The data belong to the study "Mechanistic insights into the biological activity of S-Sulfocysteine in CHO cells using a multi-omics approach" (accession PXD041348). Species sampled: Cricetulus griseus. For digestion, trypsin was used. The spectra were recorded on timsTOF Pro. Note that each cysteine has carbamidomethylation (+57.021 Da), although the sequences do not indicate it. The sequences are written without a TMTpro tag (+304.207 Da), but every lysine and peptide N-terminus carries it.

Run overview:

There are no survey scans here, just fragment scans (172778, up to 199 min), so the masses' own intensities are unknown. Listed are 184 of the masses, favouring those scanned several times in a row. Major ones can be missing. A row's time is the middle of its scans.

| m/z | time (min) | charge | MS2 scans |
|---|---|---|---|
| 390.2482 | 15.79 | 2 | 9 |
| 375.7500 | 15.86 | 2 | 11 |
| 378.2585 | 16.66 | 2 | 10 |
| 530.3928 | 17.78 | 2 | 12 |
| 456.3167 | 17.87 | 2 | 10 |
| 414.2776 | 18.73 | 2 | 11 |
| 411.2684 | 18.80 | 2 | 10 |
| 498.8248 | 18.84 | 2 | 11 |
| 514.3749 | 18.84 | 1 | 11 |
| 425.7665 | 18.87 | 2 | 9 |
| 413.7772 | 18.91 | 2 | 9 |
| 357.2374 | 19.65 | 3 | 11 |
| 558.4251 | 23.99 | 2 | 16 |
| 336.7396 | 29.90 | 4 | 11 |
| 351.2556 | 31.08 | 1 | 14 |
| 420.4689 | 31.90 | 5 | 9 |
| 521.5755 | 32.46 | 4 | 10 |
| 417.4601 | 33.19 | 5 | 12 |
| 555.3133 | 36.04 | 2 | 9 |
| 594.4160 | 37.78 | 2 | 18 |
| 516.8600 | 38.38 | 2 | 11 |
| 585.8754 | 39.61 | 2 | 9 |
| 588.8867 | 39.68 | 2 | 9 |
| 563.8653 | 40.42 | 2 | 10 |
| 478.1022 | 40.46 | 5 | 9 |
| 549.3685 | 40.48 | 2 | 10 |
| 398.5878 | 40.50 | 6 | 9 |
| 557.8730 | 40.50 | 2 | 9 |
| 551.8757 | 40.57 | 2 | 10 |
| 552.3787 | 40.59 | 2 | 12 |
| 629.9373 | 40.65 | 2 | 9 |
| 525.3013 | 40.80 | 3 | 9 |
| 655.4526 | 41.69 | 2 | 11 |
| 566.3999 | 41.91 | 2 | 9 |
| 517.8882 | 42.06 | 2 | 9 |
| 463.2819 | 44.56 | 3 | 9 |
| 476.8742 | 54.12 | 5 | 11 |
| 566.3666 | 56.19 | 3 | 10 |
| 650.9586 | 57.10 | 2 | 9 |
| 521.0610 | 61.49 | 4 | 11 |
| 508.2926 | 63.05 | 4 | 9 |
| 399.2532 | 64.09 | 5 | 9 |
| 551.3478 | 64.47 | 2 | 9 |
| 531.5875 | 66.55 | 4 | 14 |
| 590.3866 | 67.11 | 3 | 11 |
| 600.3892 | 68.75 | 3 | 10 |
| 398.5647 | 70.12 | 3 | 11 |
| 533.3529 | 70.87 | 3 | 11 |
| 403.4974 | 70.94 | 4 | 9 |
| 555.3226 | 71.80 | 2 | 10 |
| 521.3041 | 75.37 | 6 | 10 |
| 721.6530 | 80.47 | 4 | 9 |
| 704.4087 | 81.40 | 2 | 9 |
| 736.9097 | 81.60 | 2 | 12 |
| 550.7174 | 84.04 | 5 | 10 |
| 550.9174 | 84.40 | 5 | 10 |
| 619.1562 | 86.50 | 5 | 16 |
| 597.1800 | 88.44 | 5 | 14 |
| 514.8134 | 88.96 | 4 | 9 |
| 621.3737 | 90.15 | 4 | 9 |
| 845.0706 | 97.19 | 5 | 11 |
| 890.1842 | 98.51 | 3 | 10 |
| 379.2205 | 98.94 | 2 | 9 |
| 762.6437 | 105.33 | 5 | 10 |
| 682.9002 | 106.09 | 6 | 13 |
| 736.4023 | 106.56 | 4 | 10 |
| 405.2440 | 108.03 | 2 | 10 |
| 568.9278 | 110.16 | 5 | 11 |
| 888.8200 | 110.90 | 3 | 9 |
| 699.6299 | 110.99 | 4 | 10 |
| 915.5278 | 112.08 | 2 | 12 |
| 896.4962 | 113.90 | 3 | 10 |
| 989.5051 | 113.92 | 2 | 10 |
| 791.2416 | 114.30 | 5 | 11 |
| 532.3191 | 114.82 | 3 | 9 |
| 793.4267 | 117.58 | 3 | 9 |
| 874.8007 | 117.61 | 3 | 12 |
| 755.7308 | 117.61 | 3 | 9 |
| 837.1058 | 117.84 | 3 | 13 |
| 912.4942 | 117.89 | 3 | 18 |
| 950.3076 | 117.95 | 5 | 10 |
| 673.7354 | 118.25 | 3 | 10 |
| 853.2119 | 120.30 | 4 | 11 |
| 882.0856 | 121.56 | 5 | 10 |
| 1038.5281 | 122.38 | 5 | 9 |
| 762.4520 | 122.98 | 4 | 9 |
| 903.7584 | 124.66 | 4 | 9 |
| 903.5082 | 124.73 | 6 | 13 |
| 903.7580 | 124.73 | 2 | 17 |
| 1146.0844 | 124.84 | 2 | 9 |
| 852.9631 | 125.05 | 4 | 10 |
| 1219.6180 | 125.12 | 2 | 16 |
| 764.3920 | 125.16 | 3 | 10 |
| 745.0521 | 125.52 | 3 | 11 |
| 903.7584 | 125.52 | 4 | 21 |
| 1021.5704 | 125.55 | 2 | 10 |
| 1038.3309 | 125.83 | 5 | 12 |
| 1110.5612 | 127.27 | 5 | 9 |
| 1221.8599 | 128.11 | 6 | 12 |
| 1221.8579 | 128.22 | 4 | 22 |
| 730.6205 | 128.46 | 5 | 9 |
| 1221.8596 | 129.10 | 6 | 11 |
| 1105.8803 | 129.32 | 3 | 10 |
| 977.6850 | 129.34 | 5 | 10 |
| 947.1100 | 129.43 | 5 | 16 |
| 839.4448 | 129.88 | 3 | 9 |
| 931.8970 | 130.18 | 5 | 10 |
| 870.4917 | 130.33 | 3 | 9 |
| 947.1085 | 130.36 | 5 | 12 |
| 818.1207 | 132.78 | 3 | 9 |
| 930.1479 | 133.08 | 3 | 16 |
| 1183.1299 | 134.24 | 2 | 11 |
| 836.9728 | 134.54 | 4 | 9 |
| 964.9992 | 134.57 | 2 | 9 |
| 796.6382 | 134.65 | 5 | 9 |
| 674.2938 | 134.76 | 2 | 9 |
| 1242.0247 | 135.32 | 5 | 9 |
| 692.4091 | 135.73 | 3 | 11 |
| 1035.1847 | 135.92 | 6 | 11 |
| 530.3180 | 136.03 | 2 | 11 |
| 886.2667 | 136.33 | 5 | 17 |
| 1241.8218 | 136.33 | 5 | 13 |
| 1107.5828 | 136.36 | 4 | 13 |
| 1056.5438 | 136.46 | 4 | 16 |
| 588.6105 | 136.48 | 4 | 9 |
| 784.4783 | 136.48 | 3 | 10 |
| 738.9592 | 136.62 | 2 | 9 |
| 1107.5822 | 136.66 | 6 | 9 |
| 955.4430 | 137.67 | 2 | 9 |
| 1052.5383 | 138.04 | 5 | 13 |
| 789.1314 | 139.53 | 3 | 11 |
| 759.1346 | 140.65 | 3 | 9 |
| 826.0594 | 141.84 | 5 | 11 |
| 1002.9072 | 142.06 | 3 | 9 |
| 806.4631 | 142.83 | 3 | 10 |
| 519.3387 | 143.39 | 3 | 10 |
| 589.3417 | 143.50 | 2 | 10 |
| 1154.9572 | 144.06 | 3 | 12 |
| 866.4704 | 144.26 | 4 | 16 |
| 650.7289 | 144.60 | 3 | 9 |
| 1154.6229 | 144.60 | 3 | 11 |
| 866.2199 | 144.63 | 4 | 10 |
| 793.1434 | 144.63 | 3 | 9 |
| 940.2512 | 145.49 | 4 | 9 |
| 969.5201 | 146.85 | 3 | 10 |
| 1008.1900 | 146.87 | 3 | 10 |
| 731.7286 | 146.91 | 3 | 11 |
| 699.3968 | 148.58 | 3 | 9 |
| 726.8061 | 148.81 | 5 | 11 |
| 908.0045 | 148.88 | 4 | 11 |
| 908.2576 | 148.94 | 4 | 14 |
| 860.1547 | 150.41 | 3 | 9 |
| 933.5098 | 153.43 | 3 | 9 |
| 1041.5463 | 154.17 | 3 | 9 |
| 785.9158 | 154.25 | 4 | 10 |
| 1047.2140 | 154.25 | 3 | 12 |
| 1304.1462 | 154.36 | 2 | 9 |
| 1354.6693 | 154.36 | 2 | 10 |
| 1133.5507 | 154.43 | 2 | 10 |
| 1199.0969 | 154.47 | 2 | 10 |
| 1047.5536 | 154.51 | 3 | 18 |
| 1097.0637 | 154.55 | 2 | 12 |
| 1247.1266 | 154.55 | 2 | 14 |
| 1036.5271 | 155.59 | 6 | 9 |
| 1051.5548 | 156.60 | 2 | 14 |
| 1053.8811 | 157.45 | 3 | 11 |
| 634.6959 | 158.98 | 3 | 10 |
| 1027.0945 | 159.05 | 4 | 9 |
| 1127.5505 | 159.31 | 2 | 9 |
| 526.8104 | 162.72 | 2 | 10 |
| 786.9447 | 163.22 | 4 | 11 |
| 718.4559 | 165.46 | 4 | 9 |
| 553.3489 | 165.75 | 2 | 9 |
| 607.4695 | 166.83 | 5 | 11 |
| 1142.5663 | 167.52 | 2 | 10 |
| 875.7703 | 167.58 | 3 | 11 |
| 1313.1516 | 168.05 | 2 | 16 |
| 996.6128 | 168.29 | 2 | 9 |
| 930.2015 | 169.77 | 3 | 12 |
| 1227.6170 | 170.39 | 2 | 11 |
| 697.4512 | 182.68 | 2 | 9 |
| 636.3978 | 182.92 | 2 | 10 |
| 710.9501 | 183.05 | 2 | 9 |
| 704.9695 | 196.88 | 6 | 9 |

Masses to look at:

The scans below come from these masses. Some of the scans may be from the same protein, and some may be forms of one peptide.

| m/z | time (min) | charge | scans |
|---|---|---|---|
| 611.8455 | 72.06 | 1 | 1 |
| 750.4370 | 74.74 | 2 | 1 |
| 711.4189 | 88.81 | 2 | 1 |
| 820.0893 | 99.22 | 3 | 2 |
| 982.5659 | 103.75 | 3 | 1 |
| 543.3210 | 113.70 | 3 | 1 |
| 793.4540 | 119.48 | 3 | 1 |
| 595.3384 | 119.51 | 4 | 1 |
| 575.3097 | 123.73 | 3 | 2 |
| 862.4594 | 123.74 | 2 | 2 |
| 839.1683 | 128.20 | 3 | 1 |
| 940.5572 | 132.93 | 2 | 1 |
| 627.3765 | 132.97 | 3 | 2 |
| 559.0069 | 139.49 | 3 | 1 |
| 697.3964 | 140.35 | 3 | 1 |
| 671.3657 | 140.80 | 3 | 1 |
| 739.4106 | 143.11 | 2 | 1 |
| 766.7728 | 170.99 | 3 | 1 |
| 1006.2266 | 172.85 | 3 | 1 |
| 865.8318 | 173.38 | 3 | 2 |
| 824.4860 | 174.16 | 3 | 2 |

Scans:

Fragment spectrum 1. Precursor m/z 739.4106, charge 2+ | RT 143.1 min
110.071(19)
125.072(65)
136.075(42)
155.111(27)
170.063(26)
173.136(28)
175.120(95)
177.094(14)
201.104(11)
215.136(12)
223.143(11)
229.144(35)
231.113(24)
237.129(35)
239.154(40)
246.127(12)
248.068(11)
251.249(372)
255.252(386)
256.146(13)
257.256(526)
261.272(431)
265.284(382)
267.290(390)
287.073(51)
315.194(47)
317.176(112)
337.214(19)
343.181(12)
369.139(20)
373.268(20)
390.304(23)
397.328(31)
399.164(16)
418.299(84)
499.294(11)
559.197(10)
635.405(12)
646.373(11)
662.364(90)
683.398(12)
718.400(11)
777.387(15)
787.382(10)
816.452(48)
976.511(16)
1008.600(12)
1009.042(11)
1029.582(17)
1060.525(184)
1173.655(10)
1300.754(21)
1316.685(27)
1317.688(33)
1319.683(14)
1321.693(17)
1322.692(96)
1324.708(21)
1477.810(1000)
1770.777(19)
Peptide call: LPWDCLLTR
Conf.: 90%
Lower-ranked matches: n/a
Protein: Eukaryotic translation initiation factor 2D (I79_007610, G3HAZ8)
Marked peaks: 1477.810 -> prec; 1060.525 -> y8; 175.120 -> y1; 662.364 -> y5; 418.299 -> b1; 816.452 -> b4; 390.304 -> a1; 777.387 -> y6

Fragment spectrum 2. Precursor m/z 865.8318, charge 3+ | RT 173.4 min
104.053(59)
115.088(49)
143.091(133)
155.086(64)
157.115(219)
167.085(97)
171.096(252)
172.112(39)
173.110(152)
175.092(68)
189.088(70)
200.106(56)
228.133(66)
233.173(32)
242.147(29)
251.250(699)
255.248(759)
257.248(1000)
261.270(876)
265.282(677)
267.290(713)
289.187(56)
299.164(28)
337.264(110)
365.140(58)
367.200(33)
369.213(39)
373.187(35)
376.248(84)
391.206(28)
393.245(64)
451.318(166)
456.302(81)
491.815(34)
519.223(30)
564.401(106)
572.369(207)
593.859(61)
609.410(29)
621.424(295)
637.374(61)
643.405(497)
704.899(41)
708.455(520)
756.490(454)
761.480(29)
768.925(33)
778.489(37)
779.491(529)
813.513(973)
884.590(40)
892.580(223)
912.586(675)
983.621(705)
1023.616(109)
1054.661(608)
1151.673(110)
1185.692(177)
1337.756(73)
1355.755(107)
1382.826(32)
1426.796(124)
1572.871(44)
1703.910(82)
Peptide call: APVAIGVAAMSTAQMLASGLK
Conf.: 99%
Lower-ranked matches: n/a
Protein: Eukaryotic translation initiation factor 2D (I79_007610, G3HAZ8)
Marked peaks: 813.513 -> b6; 983.621 -> b8; 912.586 -> b7; 1054.661 -> b9; 779.491 -> y5; 708.455 -> y4; 643.405 -> b4; 756.490 -> b5; 621.424 -> y3; 892.580 -> y6; 572.369 -> b3; 1185.692 -> b10; 451.318 -> y1; 1426.796 -> b13-18; 1151.673 -> y8; 1023.616 -> y7; 1355.755 -> b12-18; 564.401 -> y2; 376.248 -> b1; 1703.910 -> b15; 189.088 -> ST internal; 228.133 -> GVA internal; 104.053 -> imm. M; 1572.871 -> b14; 884.590 -> a7; 373.187 -> QML internal; 242.147 -> AIG internal; 761.480 -> y5-18

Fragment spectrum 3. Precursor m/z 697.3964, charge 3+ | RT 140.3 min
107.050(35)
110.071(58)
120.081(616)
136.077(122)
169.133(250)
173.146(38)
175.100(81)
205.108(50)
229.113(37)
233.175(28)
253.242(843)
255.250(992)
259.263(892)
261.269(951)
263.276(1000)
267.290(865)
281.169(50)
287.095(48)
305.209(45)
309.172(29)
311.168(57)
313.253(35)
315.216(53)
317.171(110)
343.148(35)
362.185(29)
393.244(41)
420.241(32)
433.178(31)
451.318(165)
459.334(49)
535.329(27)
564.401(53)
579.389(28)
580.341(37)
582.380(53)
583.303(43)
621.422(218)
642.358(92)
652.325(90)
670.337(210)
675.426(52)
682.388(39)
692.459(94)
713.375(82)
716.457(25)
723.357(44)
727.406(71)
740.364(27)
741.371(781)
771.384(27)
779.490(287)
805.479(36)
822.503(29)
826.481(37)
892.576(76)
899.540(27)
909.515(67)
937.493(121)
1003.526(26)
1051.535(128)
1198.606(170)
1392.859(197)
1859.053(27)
Peptide call: DYSAPVNFISAGLK
Conf.: 99%
Lower-ranked matches: n/a
Protein: Tuftelin-interacting protein 11 (Tfip11, G3HTC0)
Marked peaks: 741.371 -> b4; 120.081 -> imm. F; 779.490 -> y5; 621.422 -> y3; 670.337 -> b3; 1198.606 -> b8; 451.318 -> y1; 1051.535 -> b7; 136.077 -> imm. Y; 937.493 -> b6; 692.459 -> y4; 652.325 -> b3-18; 713.375 -> a4; 892.576 -> y6; 311.168 -> PVN internal; 564.401 -> y2; 675.426 -> y4-17; 723.357 -> b4-18; 583.303 -> b2; 420.241 -> b1

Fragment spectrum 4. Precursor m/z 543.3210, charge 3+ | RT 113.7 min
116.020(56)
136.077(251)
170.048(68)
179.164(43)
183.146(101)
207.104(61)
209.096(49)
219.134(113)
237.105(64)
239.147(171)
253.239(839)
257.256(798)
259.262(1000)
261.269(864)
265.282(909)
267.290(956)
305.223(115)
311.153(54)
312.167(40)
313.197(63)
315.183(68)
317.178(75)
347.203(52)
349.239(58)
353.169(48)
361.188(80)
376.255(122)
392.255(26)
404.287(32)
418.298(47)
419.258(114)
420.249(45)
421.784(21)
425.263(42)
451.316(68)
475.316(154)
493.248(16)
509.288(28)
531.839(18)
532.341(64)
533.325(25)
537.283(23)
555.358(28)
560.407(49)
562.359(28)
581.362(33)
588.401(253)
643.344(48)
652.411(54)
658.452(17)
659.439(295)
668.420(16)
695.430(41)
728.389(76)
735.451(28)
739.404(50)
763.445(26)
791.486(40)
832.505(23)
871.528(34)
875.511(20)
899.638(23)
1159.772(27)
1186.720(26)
Peptide call: AVLAMVCQK
Conf.: 65%
Lower-ranked matches: something unlisted (confidence 35%)
Protein: Elongation factor-like GTPase 1 (Efl1, A0A9J7FRL8), if the peptide is right
Marked peaks: 659.439 -> b4; 588.401 -> b3; 475.316 -> b2; 376.255 -> b1; 451.316 -> y1; 739.404 -> y3; 560.407 -> a3; 871.528 -> b6-18

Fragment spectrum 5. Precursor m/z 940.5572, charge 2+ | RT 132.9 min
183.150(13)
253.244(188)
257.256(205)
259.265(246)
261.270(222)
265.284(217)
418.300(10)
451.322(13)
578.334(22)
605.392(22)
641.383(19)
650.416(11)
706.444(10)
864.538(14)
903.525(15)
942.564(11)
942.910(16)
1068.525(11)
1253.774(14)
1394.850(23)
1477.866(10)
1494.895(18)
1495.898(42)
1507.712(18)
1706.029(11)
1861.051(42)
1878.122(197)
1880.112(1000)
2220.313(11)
Peptide call: LCPIDITLAQK
Conf.: 90%
Lower-ranked matches: n/a
Protein: Eukaryotic translation initiation factor 2D (I79_007610, G3HAZ8)
Marked peaks: 1880.112 -> prec; 578.334 -> b2; 864.538 -> y5; 451.322 -> y1; 650.416 -> y3; 418.300 -> b1

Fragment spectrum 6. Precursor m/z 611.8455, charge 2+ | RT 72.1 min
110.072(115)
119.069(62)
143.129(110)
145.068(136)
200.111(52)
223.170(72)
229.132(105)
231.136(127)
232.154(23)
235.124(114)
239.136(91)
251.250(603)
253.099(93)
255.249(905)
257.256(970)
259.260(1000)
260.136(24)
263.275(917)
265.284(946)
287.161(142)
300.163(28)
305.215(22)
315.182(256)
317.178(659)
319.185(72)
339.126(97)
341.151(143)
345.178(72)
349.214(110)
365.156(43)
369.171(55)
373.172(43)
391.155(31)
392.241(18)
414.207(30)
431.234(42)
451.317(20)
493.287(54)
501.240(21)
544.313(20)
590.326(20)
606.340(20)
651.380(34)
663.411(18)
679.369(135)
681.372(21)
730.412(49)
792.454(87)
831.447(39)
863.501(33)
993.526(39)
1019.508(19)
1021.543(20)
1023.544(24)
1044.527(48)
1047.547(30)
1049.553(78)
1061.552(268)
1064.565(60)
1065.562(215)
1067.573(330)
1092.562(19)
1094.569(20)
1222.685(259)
Peptide call: STWLAQGR
Conf.: 90%
Lower-ranked matches: n/a
Protein: Hexosyltransferase (B3galt6, A0A061IHN4)
Marked peaks: 1222.685 -> prec; 679.369 -> b3; 792.454 -> b4; 493.287 -> b2; 730.412 -> y6; 431.234 -> y4; 831.447 -> y7; 651.380 -> a3; 863.501 -> b5; 414.207 -> y4-17; 305.215 -> tag ion; 544.313 -> y5; 392.241 -> b1

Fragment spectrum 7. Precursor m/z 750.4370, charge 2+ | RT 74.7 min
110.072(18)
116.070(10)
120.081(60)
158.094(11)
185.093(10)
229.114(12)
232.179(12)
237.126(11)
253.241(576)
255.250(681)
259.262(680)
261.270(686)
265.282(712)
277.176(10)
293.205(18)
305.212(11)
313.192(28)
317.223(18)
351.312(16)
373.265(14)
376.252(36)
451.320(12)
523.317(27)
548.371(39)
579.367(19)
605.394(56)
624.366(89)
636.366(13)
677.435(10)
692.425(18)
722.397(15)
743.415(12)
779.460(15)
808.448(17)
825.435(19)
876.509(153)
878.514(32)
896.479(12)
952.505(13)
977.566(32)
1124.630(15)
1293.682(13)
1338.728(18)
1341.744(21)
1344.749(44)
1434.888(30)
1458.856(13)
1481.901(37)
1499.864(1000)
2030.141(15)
Peptide call: AFTPSSGPK
Conf.: 90%
Lower-ranked matches: n/a
Protein: Xaa-Pro dipeptidase (Pepd, A0A9J7GL37)
Marked peaks: 1499.864 -> prec; 876.509 -> y6; 624.366 -> b3; 120.081 -> imm. F; 605.394 -> y3; 548.371 -> y2; 376.252 -> b1; 977.566 -> y7; 523.317 -> b2; 692.425 -> y4; 808.448 -> b5; 779.460 -> y5; 1124.630 -> y8; 952.505 -> b7; 451.320 -> y1; 305.212 -> tag ion

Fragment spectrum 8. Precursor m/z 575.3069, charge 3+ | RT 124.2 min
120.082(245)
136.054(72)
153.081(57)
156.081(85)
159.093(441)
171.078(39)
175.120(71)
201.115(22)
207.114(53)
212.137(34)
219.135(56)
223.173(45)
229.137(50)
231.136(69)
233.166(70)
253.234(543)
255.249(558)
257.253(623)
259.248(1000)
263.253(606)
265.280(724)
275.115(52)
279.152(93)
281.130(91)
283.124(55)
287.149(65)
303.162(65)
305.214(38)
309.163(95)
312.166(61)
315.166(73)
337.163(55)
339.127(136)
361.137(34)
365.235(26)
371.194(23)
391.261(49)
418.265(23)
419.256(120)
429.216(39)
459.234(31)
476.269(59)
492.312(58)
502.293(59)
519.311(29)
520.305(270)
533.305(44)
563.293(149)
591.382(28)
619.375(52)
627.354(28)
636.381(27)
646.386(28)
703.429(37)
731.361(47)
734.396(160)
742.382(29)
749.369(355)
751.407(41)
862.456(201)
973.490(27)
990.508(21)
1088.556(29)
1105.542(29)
Peptide call: NTVDQIWSFGPR
Conf.: 99%
Lower-ranked matches: n/a
Protein: Elongation factor-like GTPase 1 (Efl1, A0A9J7FRL8)
Marked peaks: 159.093 -> imm. W; 749.369 -> y6; 520.305 -> b2; 120.082 -> imm. F; 862.456 -> b5; 734.396 -> b4; 563.293 -> y5; 419.256 -> b1; 175.120 -> y1; 312.166 -> y3-17; 476.269 -> y4; 502.293 -> b2-18; 492.312 -> a2; 619.375 -> b3; 391.261 -> a1; 731.361 -> y6-18; 305.214 -> tag ion; 459.234 -> y4-17; 1105.542 -> y9; 591.382 -> a3; 973.490 -> y8-17; 990.508 -> y8

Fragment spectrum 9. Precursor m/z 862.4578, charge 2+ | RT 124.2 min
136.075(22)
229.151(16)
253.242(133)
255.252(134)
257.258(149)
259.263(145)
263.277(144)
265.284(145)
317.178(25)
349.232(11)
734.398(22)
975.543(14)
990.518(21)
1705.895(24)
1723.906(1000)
Peptide call: NTVDQIWSFGPR
Conf.: 60%
Lower-ranked matches: something unlisted (confidence 40%)
Protein: Elongation factor-like GTPase 1 (Efl1, A0A9J7FRL8), if the peptide is right
Marked peaks: 1723.906 -> prec; 734.398 -> b4; 990.518 -> y8; 975.543 -> b6

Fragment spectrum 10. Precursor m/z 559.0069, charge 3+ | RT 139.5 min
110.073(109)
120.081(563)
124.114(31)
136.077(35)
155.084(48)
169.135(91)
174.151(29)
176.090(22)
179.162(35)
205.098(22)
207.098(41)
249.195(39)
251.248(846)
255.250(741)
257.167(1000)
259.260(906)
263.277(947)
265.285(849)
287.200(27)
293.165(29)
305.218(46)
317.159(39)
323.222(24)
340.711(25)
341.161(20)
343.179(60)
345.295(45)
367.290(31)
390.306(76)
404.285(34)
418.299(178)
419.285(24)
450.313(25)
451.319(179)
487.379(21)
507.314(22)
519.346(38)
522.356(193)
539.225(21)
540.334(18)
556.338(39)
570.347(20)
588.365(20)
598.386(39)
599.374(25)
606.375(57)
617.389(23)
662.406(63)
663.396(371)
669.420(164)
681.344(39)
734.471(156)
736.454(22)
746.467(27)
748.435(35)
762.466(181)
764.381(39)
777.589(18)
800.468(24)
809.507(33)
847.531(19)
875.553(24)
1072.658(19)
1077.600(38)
Peptide call: LTSGVLMFAK
Conf.: 99%
Lower-ranked matches: n/a
Protein: Pseudouridylate synthase RPUSD2 (I79_016219, G3HYS7)
Marked peaks: 120.081 -> imm. F; 663.396 -> b4; 522.356 -> y2; 762.466 -> b5; 451.319 -> y1; 418.299 -> b1; 669.420 -> y3; 734.471 -> a5; 390.306 -> a1; 606.375 -> b3; 519.346 -> b2; 800.468 -> y4; 875.553 -> b6; 588.365 -> b3-18

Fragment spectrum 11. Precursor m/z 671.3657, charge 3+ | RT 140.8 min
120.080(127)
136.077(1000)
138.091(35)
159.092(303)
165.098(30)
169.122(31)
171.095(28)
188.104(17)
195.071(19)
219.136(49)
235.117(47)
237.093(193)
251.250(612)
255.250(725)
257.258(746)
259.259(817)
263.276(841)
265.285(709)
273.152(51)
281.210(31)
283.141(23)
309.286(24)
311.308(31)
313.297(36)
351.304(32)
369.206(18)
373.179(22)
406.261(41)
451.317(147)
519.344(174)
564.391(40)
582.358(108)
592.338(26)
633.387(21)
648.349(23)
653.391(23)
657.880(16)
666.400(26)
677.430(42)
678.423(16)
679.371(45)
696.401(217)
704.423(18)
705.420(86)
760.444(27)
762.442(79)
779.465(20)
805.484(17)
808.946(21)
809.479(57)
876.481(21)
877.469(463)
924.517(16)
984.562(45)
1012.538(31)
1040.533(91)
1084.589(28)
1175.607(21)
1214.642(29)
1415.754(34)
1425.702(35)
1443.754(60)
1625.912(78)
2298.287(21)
Peptide call: TLWGDYYINMK
Conf.: 99%
Lower-ranked matches: n/a
Protein: Elongation factor-like GTPase 1 (Efl1, A0A9J7FRL8)
Marked peaks: 136.077 -> imm. Y; 877.469 -> b5; 159.092 -> imm. W; 696.401 -> y3; 519.344 -> b2; 451.317 -> y1; 582.358 -> y2; 1040.533 -> b6; 705.420 -> b3; 762.442 -> b4; 809.479 -> y4; 679.371 -> y3-17; 677.430 -> a3; 406.261 -> b1; 1012.538 -> a6

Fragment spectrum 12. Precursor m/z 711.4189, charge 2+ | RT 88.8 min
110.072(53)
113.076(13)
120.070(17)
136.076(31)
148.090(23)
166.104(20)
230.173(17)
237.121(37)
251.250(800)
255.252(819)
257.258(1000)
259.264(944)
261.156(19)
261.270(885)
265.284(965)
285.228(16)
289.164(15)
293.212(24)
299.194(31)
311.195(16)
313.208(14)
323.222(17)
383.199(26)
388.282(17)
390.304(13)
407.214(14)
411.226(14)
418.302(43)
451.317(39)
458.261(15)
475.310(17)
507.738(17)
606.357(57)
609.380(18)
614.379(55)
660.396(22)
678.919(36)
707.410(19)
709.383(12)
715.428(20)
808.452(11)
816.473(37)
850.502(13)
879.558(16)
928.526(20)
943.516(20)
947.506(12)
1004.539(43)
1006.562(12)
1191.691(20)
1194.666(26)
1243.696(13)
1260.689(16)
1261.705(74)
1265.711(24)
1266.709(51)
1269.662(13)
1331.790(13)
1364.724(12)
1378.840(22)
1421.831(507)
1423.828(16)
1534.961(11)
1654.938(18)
Peptide call: IGMTTYK
Conf.: 90%
Lower-ranked matches: n/a
Protein: Cordon-bleu protein-like 1 isoform X2 (Cobll1, A0A9J7G7Z8)
Marked peaks: 1421.831 -> prec; 606.357 -> b3; 614.379 -> y2; 418.302 -> b1; 1004.539 -> y6; 451.317 -> y1; 816.473 -> y4; 136.076 -> imm. Y; 715.428 -> y3; 707.410 -> b4; 390.304 -> a1; 947.506 -> y5; 808.452 -> b5

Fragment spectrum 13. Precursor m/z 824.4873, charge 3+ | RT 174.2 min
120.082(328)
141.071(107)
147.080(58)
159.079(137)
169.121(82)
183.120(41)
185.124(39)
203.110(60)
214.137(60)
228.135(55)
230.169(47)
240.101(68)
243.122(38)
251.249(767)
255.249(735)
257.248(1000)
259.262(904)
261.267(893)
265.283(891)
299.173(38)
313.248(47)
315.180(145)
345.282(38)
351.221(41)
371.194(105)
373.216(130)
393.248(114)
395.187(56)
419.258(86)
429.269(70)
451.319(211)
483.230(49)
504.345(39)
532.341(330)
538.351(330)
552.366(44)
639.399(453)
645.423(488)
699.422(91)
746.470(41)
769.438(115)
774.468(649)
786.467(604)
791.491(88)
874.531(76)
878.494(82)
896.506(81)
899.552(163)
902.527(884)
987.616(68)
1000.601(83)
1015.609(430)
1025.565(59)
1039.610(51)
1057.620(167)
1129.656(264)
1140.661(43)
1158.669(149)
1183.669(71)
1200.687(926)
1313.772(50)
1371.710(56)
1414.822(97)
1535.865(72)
Peptide call: NILEQINALTGTLFTSK
Conf.: 99%
Lower-ranked matches: n/a
Protein: Elongation factor-like GTPase 1 (Efl1, A0A9J7FRL8)
Marked peaks: 1200.687 -> b8; 902.527 -> b5; 774.468 -> b4; 786.467 -> y4; 645.423 -> b3; 639.399 -> y3; 1015.609 -> b6; 538.351 -> y2; 532.341 -> b2; 120.082 -> imm. F; 1129.656 -> b7; 451.319 -> y1; 1057.620 -> y7; 899.552 -> y5; 1158.669 -> y8; 769.438 -> y4-17; 371.194 -> LEQ internal; 1414.822 -> b10; 419.258 -> b1; 1000.601 -> y6; 874.531 -> a5; 1183.669 -> b8-17; 987.616 -> a6; 228.135 -> IN internal; 1039.610 -> y7-18; 1313.772 -> b9; 1140.661 -> y8-18; 746.470 -> a4; 504.345 -> a2; 299.173 -> INA internal

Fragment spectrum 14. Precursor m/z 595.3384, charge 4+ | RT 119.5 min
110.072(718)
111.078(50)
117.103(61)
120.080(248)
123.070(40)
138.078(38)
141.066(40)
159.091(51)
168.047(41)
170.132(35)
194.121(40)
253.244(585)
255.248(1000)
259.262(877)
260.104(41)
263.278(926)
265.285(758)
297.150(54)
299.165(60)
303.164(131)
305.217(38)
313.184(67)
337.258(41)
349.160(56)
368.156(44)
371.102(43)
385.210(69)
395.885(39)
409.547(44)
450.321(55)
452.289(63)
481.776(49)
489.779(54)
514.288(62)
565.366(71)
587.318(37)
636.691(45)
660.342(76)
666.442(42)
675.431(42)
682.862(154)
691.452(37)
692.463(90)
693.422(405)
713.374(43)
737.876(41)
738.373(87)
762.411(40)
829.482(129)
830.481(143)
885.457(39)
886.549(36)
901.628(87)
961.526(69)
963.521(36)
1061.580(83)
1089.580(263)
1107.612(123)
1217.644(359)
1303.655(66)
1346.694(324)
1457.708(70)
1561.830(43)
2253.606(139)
Peptide call: FLQHMQQEQIVQIK
Conf.: 99%
Lower-ranked matches: n/a
Protein: Eukaryotic translation initiation factor 2D (I79_007610, G3HAZ8)
Marked peaks: 110.072 -> imm. H; 693.422 -> b3; 1217.644 -> b7; 1346.694 -> b8; 1089.580 -> b6; 120.080 -> imm. F; 830.481 -> b4; 692.463 -> y3; 565.366 -> b2; 1457.708 -> b9-17; 961.526 -> b5; 452.289 -> b1; 675.431 -> y3-17; 737.876 -> b9^2; 305.217 -> tag ion

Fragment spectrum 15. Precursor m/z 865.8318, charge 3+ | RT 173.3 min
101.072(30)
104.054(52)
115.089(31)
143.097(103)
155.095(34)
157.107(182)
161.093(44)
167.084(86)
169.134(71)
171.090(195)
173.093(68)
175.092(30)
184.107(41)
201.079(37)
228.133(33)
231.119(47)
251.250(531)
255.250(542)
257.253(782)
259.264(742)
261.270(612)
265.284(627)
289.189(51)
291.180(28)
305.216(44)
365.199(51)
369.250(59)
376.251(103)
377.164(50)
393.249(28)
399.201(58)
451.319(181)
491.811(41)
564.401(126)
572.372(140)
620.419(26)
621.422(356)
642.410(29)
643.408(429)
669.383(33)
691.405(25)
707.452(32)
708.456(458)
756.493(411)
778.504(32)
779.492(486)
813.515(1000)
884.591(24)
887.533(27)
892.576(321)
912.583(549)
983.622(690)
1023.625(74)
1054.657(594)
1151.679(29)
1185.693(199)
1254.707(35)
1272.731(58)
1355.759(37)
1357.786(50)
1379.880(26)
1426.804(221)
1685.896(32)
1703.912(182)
The same precursor as scan 2 and at about the same time. Shared peaks include that scan's y1, y2, y3, y4, y5, y6, y7 and y8.
Peptide call: APVAIGVAAMSTAQMLASGLK
Conf.: 99%
Lower-ranked matches: n/a
Protein: Eukaryotic translation initiation factor 2D (I79_007610, G3HAZ8)
Marked peaks: 813.515 -> b6; 983.622 -> b8; 1054.657 -> b9; 912.583 -> b7; 779.492 -> y5; 708.456 -> y4; 643.408 -> b4; 756.493 -> b5; 621.422 -> y3; 892.576 -> y6; 1426.804 -> b13-18; 1185.693 -> b10; 1703.912 -> b15; 451.319 -> y1; 572.372 -> b3; 564.401 -> y2; 376.251 -> b1; 1023.625 -> y7; 173.093 -> TA internal; 1272.731 -> b11; 104.054 -> imm. M; 305.216 -> tag ion; 1355.759 -> b12-18; 1254.707 -> b11-18; 228.133 -> GVA internal; 1685.896 -> b15-18; 101.072 -> imm. Q; 1151.679 -> y8; 884.591 -> a7

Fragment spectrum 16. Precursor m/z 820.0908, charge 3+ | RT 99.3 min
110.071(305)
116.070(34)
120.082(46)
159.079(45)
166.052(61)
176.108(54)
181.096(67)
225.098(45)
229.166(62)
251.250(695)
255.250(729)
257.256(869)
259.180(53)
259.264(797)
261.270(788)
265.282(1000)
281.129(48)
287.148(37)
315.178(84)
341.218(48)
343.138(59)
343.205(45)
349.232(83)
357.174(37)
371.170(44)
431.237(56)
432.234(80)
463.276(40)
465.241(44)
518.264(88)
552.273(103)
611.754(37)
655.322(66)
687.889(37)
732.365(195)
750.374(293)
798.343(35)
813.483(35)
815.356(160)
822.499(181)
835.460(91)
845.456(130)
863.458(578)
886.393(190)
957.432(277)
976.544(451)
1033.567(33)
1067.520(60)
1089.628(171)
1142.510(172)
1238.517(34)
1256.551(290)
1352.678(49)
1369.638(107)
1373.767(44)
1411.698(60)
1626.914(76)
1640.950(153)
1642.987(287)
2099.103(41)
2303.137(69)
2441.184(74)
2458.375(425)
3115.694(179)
Peptide call: CSPTLLLLNGQAACHSAQGR
Conf.: 99%
Lower-ranked matches: n/a
Protein: Coatomer subunit epsilon (COPE, Q60445)
Marked peaks: 863.458 -> b5; 976.544 -> b6; 110.071 -> imm. H; 750.374 -> b4; 1256.551 -> y12; 957.432 -> y9; 732.365 -> b4-18; 886.393 -> y8; 1142.510 -> y11; 1089.628 -> b7; 815.356 -> y7; 845.456 -> b5-18; 1369.638 -> y13; 552.273 -> b2; 835.460 -> a5; 518.264 -> y5; 655.322 -> y6; 431.237 -> y4; 341.218 -> LLN internal; 465.241 -> b1; 1373.767 -> b10

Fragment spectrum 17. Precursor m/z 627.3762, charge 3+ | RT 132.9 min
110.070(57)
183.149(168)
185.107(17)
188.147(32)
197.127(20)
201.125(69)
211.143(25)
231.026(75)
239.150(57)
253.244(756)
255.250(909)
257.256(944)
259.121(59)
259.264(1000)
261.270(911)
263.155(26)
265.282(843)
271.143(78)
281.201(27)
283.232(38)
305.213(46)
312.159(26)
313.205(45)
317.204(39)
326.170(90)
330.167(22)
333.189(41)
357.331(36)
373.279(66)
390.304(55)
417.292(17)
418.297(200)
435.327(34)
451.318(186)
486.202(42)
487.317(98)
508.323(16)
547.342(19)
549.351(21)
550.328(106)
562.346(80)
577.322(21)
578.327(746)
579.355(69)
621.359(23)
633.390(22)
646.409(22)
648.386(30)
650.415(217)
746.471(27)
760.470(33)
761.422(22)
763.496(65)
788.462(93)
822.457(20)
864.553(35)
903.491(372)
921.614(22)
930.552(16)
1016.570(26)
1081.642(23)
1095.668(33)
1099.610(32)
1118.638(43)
Same neutral mass as scan 5, in a different charge state and at about the same time. The peaks in common include that scan's b1, b2, y1, y3 and y5.
Peptide call: LCPIDITLAQK
Conf.: 99%
Lower-ranked matches: n/a
Protein: Eukaryotic translation initiation factor 2D (I79_007610, G3HAZ8)
Marked peaks: 578.327 -> b2; 903.491 -> b5; 650.415 -> y3; 418.297 -> b1; 451.318 -> y1; 550.328 -> a2; 788.462 -> b4; 326.170 -> PID internal; 562.346 -> y2-17; 763.496 -> y4; 390.304 -> a1; 305.213 -> tag ion; 486.202 -> CPID internal; 864.553 -> y5; 760.470 -> a4; 1099.610 -> b7-18; 746.471 -> y4-17; 1016.570 -> b6; 330.167 -> DIT internal; 633.390 -> y3-17

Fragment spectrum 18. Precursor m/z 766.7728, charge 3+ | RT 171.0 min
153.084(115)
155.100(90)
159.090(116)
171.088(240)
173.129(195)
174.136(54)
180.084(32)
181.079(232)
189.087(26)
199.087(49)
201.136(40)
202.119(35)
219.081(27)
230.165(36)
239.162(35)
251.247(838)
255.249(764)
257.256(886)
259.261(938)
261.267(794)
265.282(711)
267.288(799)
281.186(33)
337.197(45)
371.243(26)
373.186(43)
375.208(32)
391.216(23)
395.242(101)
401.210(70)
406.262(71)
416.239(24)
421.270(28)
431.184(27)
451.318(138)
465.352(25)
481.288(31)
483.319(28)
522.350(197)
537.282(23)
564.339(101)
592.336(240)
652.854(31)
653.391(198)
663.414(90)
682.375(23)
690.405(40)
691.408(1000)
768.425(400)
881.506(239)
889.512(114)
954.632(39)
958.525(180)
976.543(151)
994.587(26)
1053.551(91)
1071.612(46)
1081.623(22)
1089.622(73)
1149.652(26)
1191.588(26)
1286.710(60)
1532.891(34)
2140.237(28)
Peptide call: TWVPTSLQSLIDMAK
Conf.: 99%
Lower-ranked matches: n/a
Protein: Tuftelin-interacting protein 11 (Tfip11, G3HTC0)
Marked peaks: 691.408 -> b3; 768.425 -> y4; 592.336 -> b2; 881.506 -> y5; 653.391 -> y3; 522.350 -> y2; 958.525 -> b6-18; 976.543 -> b6; 451.318 -> y1; 159.090 -> imm. W; 889.512 -> b5; 564.339 -> a2; 663.414 -> a3; 1089.622 -> b7; 406.262 -> b1; 1286.710 -> b9-18; 1071.612 -> b7-18; 994.587 -> y6; 1149.652 -> prec^2; 1081.623 -> y7

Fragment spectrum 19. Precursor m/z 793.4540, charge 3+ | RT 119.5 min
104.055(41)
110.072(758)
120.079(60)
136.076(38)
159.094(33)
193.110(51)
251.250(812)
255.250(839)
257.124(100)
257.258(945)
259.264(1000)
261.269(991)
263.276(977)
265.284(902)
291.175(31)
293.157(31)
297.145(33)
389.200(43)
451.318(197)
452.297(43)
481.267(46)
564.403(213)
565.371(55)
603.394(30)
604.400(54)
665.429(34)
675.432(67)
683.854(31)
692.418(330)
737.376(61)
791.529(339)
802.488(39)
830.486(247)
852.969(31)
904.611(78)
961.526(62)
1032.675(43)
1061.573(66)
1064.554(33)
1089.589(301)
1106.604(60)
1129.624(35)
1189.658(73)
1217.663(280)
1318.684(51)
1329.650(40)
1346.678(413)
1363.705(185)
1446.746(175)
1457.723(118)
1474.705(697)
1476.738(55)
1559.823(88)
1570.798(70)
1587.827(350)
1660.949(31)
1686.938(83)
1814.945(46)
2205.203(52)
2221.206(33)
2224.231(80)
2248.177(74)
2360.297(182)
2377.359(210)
The same neutral mass as scan 14, in a different charge state and at about the same time. Shared peaks include scan 14's b2, b4, b5, b6, b7 and b8.
Peptide call: FLQHMQQEQIVQIK
Conf.: 99%
Lower-ranked matches: n/a
Protein: Eukaryotic translation initiation factor 2D (I79_007610, G3HAZ8)
Marked peaks: 110.072 -> imm. H; 1346.678 -> b8; 1587.827 -> b10; 791.529 -> y4; 1089.589 -> b6; 1217.663 -> b7; 830.486 -> b4; 564.403 -> y2; 451.318 -> y1; 1457.723 -> b9-17; 1559.823 -> a10; 904.611 -> y5; 1570.798 -> b10-17; 675.432 -> y3-17; 961.526 -> b5; 120.079 -> imm. F; 565.371 -> b2; 1318.684 -> a8; 1814.945 -> b12; 481.267 -> b5^2; 1032.675 -> y6; 104.055 -> imm. M; 1329.650 -> b8-17; 802.488 -> a4; 665.429 -> a3

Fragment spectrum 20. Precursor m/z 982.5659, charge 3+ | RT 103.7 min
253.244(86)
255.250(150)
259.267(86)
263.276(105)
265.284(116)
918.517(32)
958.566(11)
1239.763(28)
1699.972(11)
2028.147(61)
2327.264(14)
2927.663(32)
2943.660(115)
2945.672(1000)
Peptide call: SNTISKPYISNTLPSDAPK
Conf.: 60%
Lower-ranked matches: something unlisted (confidence 40%)
Protein: Cordon-bleu protein-like 1 isoform X2 (Cobll1, A0A9J7G7Z8), if the peptide is right
Marked peaks: 2945.672 -> prec; 2028.147 -> b13; 918.517 -> y6; 1239.763 -> b6; 2327.264 -> b16; 1699.972 -> b10

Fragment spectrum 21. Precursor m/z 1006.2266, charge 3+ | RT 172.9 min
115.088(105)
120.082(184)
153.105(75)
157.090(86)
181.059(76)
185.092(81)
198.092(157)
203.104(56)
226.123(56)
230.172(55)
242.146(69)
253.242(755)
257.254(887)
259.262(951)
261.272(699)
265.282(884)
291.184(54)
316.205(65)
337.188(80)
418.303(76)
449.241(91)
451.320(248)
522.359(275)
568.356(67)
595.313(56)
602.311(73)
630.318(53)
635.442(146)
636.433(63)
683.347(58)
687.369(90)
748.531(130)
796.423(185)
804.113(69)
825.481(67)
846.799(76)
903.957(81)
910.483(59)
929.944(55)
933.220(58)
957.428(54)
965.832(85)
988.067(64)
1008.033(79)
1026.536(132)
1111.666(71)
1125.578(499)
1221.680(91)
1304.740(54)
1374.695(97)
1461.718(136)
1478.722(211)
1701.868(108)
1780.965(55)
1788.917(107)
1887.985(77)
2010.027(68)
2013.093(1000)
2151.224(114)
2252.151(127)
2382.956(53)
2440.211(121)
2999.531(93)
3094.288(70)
Peptide call: LMSSSVDTPQQLQSVFESLIAK
Conf.: 90%
Lower-ranked matches: n/a
Protein: 1-phosphatidylinositol 3-phosphate 5-kinase (Pikfyve, A0A9J7F842)
Marked peaks: 1125.578 -> b8; 522.359 -> y2; 451.320 -> y1; 120.082 -> imm. F; 635.442 -> y3; 1461.718 -> b11-17; 748.531 -> y4; 1701.868 -> b13-18; 1788.917 -> b14-18; 1887.985 -> b15-18; 418.303 -> b1; 1111.666 -> y7; 825.481 -> y12-17^2; 988.067 -> y15-18^2

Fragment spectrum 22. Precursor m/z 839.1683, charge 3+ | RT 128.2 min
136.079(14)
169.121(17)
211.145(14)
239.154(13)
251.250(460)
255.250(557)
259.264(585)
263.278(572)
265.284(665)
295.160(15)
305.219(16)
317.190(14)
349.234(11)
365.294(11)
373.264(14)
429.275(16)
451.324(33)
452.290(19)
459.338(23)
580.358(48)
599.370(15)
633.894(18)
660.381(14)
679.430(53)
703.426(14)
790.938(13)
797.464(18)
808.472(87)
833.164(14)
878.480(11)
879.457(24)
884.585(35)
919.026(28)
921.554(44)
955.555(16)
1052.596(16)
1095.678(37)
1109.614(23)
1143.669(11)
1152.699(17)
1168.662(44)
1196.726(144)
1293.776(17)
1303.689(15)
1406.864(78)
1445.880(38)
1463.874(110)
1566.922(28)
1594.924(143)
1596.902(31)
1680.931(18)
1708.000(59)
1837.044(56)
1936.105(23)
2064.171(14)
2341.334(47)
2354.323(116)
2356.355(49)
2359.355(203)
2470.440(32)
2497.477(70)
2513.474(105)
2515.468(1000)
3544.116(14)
Peptide call: FKPNTPIGMLEVEK
Conf.: 99%
Lower-ranked matches: n/a
Protein: Cordon-bleu protein-like 1 isoform X2 (Cobll1, A0A9J7G7Z8)
Marked peaks: 2515.468 -> prec; 1196.726 -> b5; 1594.924 -> b9; 1463.874 -> b8; 808.472 -> y4; 1406.864 -> b7; 1708.000 -> b10; 1837.044 -> b11; 679.430 -> y3; 580.358 -> y2; 921.554 -> y5; 1445.880 -> b8-18; 1095.678 -> b4; 884.585 -> b2; 451.324 -> y1; 919.026 -> b11^2; 1566.922 -> a9; 1109.614 -> y7; 1936.105 -> b12; 1293.776 -> b6; 1052.596 -> y6; 833.164 -> prec-18^3; 2064.171 -> y13; 660.381 -> y9^2

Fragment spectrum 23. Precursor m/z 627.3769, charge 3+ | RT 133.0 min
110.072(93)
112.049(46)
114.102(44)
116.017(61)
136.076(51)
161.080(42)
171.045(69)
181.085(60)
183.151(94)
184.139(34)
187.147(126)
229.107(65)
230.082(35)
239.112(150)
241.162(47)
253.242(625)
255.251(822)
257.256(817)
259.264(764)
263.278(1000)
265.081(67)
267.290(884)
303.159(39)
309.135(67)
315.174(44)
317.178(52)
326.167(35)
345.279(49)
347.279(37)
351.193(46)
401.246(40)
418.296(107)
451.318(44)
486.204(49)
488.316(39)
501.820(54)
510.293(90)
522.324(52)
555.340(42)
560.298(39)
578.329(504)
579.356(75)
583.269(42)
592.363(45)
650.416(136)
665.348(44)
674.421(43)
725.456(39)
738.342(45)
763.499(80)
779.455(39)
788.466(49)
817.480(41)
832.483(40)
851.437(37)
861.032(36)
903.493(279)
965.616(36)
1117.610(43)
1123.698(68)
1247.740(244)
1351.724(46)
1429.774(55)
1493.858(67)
The same precursor as scan 17 and at about the same time. Shared peaks include scan 17's b1, b2, b4, b5, y1, y3 and y4.
Peptide call: LCPIDITLAQK
Conf.: 90%
Lower-ranked matches: n/a
Protein: Eukaryotic translation initiation factor 2D (I79_007610, G3HAZ8)
Marked peaks: 578.329 -> b2; 903.493 -> b5; 650.416 -> y3; 418.296 -> b1; 763.499 -> y4; 788.466 -> b4; 451.318 -> y1

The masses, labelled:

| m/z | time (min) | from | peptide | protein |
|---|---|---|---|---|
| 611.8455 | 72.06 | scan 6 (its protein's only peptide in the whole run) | STWLAQGR | B3galt6 (rests on one peptide) |
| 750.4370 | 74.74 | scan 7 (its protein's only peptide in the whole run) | AFTPSSGPK | Pepd (rests on one peptide) |
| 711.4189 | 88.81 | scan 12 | IGMTTYK | Cobll1 |
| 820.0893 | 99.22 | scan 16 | CSPTLLLLNGQAACHSAQGR | COPE |
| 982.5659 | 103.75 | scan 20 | SNTISKPYISNTLPSDAPK (uncertain) | Cobll1, if the peptide is right |
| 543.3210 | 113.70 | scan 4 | AVLAMVCQK (uncertain) | Efl1, if the peptide is right |
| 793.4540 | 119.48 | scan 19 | FLQHMQQEQIVQIK | Eukaryotic translation initiation factor 2D (G3HAZ8) |
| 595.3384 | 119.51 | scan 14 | FLQHMQQEQIVQIK | Eukaryotic translation initiation factor 2D (G3HAZ8) |
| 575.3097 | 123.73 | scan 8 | NTVDQIWSFGPR | Efl1 |
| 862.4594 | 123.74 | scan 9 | NTVDQIWSFGPR (uncertain) | Efl1, if the peptide is right |
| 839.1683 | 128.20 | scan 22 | FKPNTPIGMLEVEK | Cobll1 |
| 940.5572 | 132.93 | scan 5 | LCPIDITLAQK | Eukaryotic translation initiation factor 2D (G3HAZ8) |
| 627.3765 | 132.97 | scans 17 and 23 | LCPIDITLAQK | Eukaryotic translation initiation factor 2D (G3HAZ8) |
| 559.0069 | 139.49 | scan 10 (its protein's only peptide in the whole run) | LTSGVLMFAK | Pseudouridylate synthase RPUSD2 (G3HYS7) (rests on one peptide) |
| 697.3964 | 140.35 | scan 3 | DYSAPVNFISAGLK | Tfip11 |
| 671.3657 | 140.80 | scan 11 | TLWGDYYINMK | Efl1 |
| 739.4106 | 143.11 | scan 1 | LPWDCLLTR | Eukaryotic translation initiation factor 2D (G3HAZ8) |
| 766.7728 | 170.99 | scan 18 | TWVPTSLQSLIDMAK | Tfip11 |
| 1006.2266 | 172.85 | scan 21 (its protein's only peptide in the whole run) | LMSSSVDTPQQLQSVFESLIAK | Pikfyve (rests on one peptide) |
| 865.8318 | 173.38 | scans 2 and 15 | APVAIGVAAMSTAQMLASGLK | Eukaryotic translation initiation factor 2D (G3HAZ8) |
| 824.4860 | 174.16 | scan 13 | NILEQINALTGTLFTSK | Efl1 |

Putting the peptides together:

- Scans 1, 2, 5, 14, 15, 17, 19 and 23: 4 peptides of Eukaryotic translation initiation factor 2D (I79_007610, G3HAZ8). These scans cover residues 142-162, 327-340, 462-470 and 495-505 of its 590 residues.
- Scans 3 and 18: 2 peptides of Tuftelin-interacting protein 11 (Tfip11, G3HTC0). These scans cover residues 73-86 and 823-837 of its 837 residues.
- Scans 8, 11 and 13: 3 peptides of Elongation factor-like GTPase 1 (Efl1, A0A9J7FRL8). These scans cover residues 168-184, 266-276 and 818-829 of its 1127 residues. Scans 4 and 9 may belong here too.
- Scans 12 and 22: 2 peptides of Cordon-bleu protein-like 1 isoform X2 (Cobll1, A0A9J7G7Z8). These scans cover residues 144-157 and 827-833 of its 1305 residues. Scan 20 may belong here too.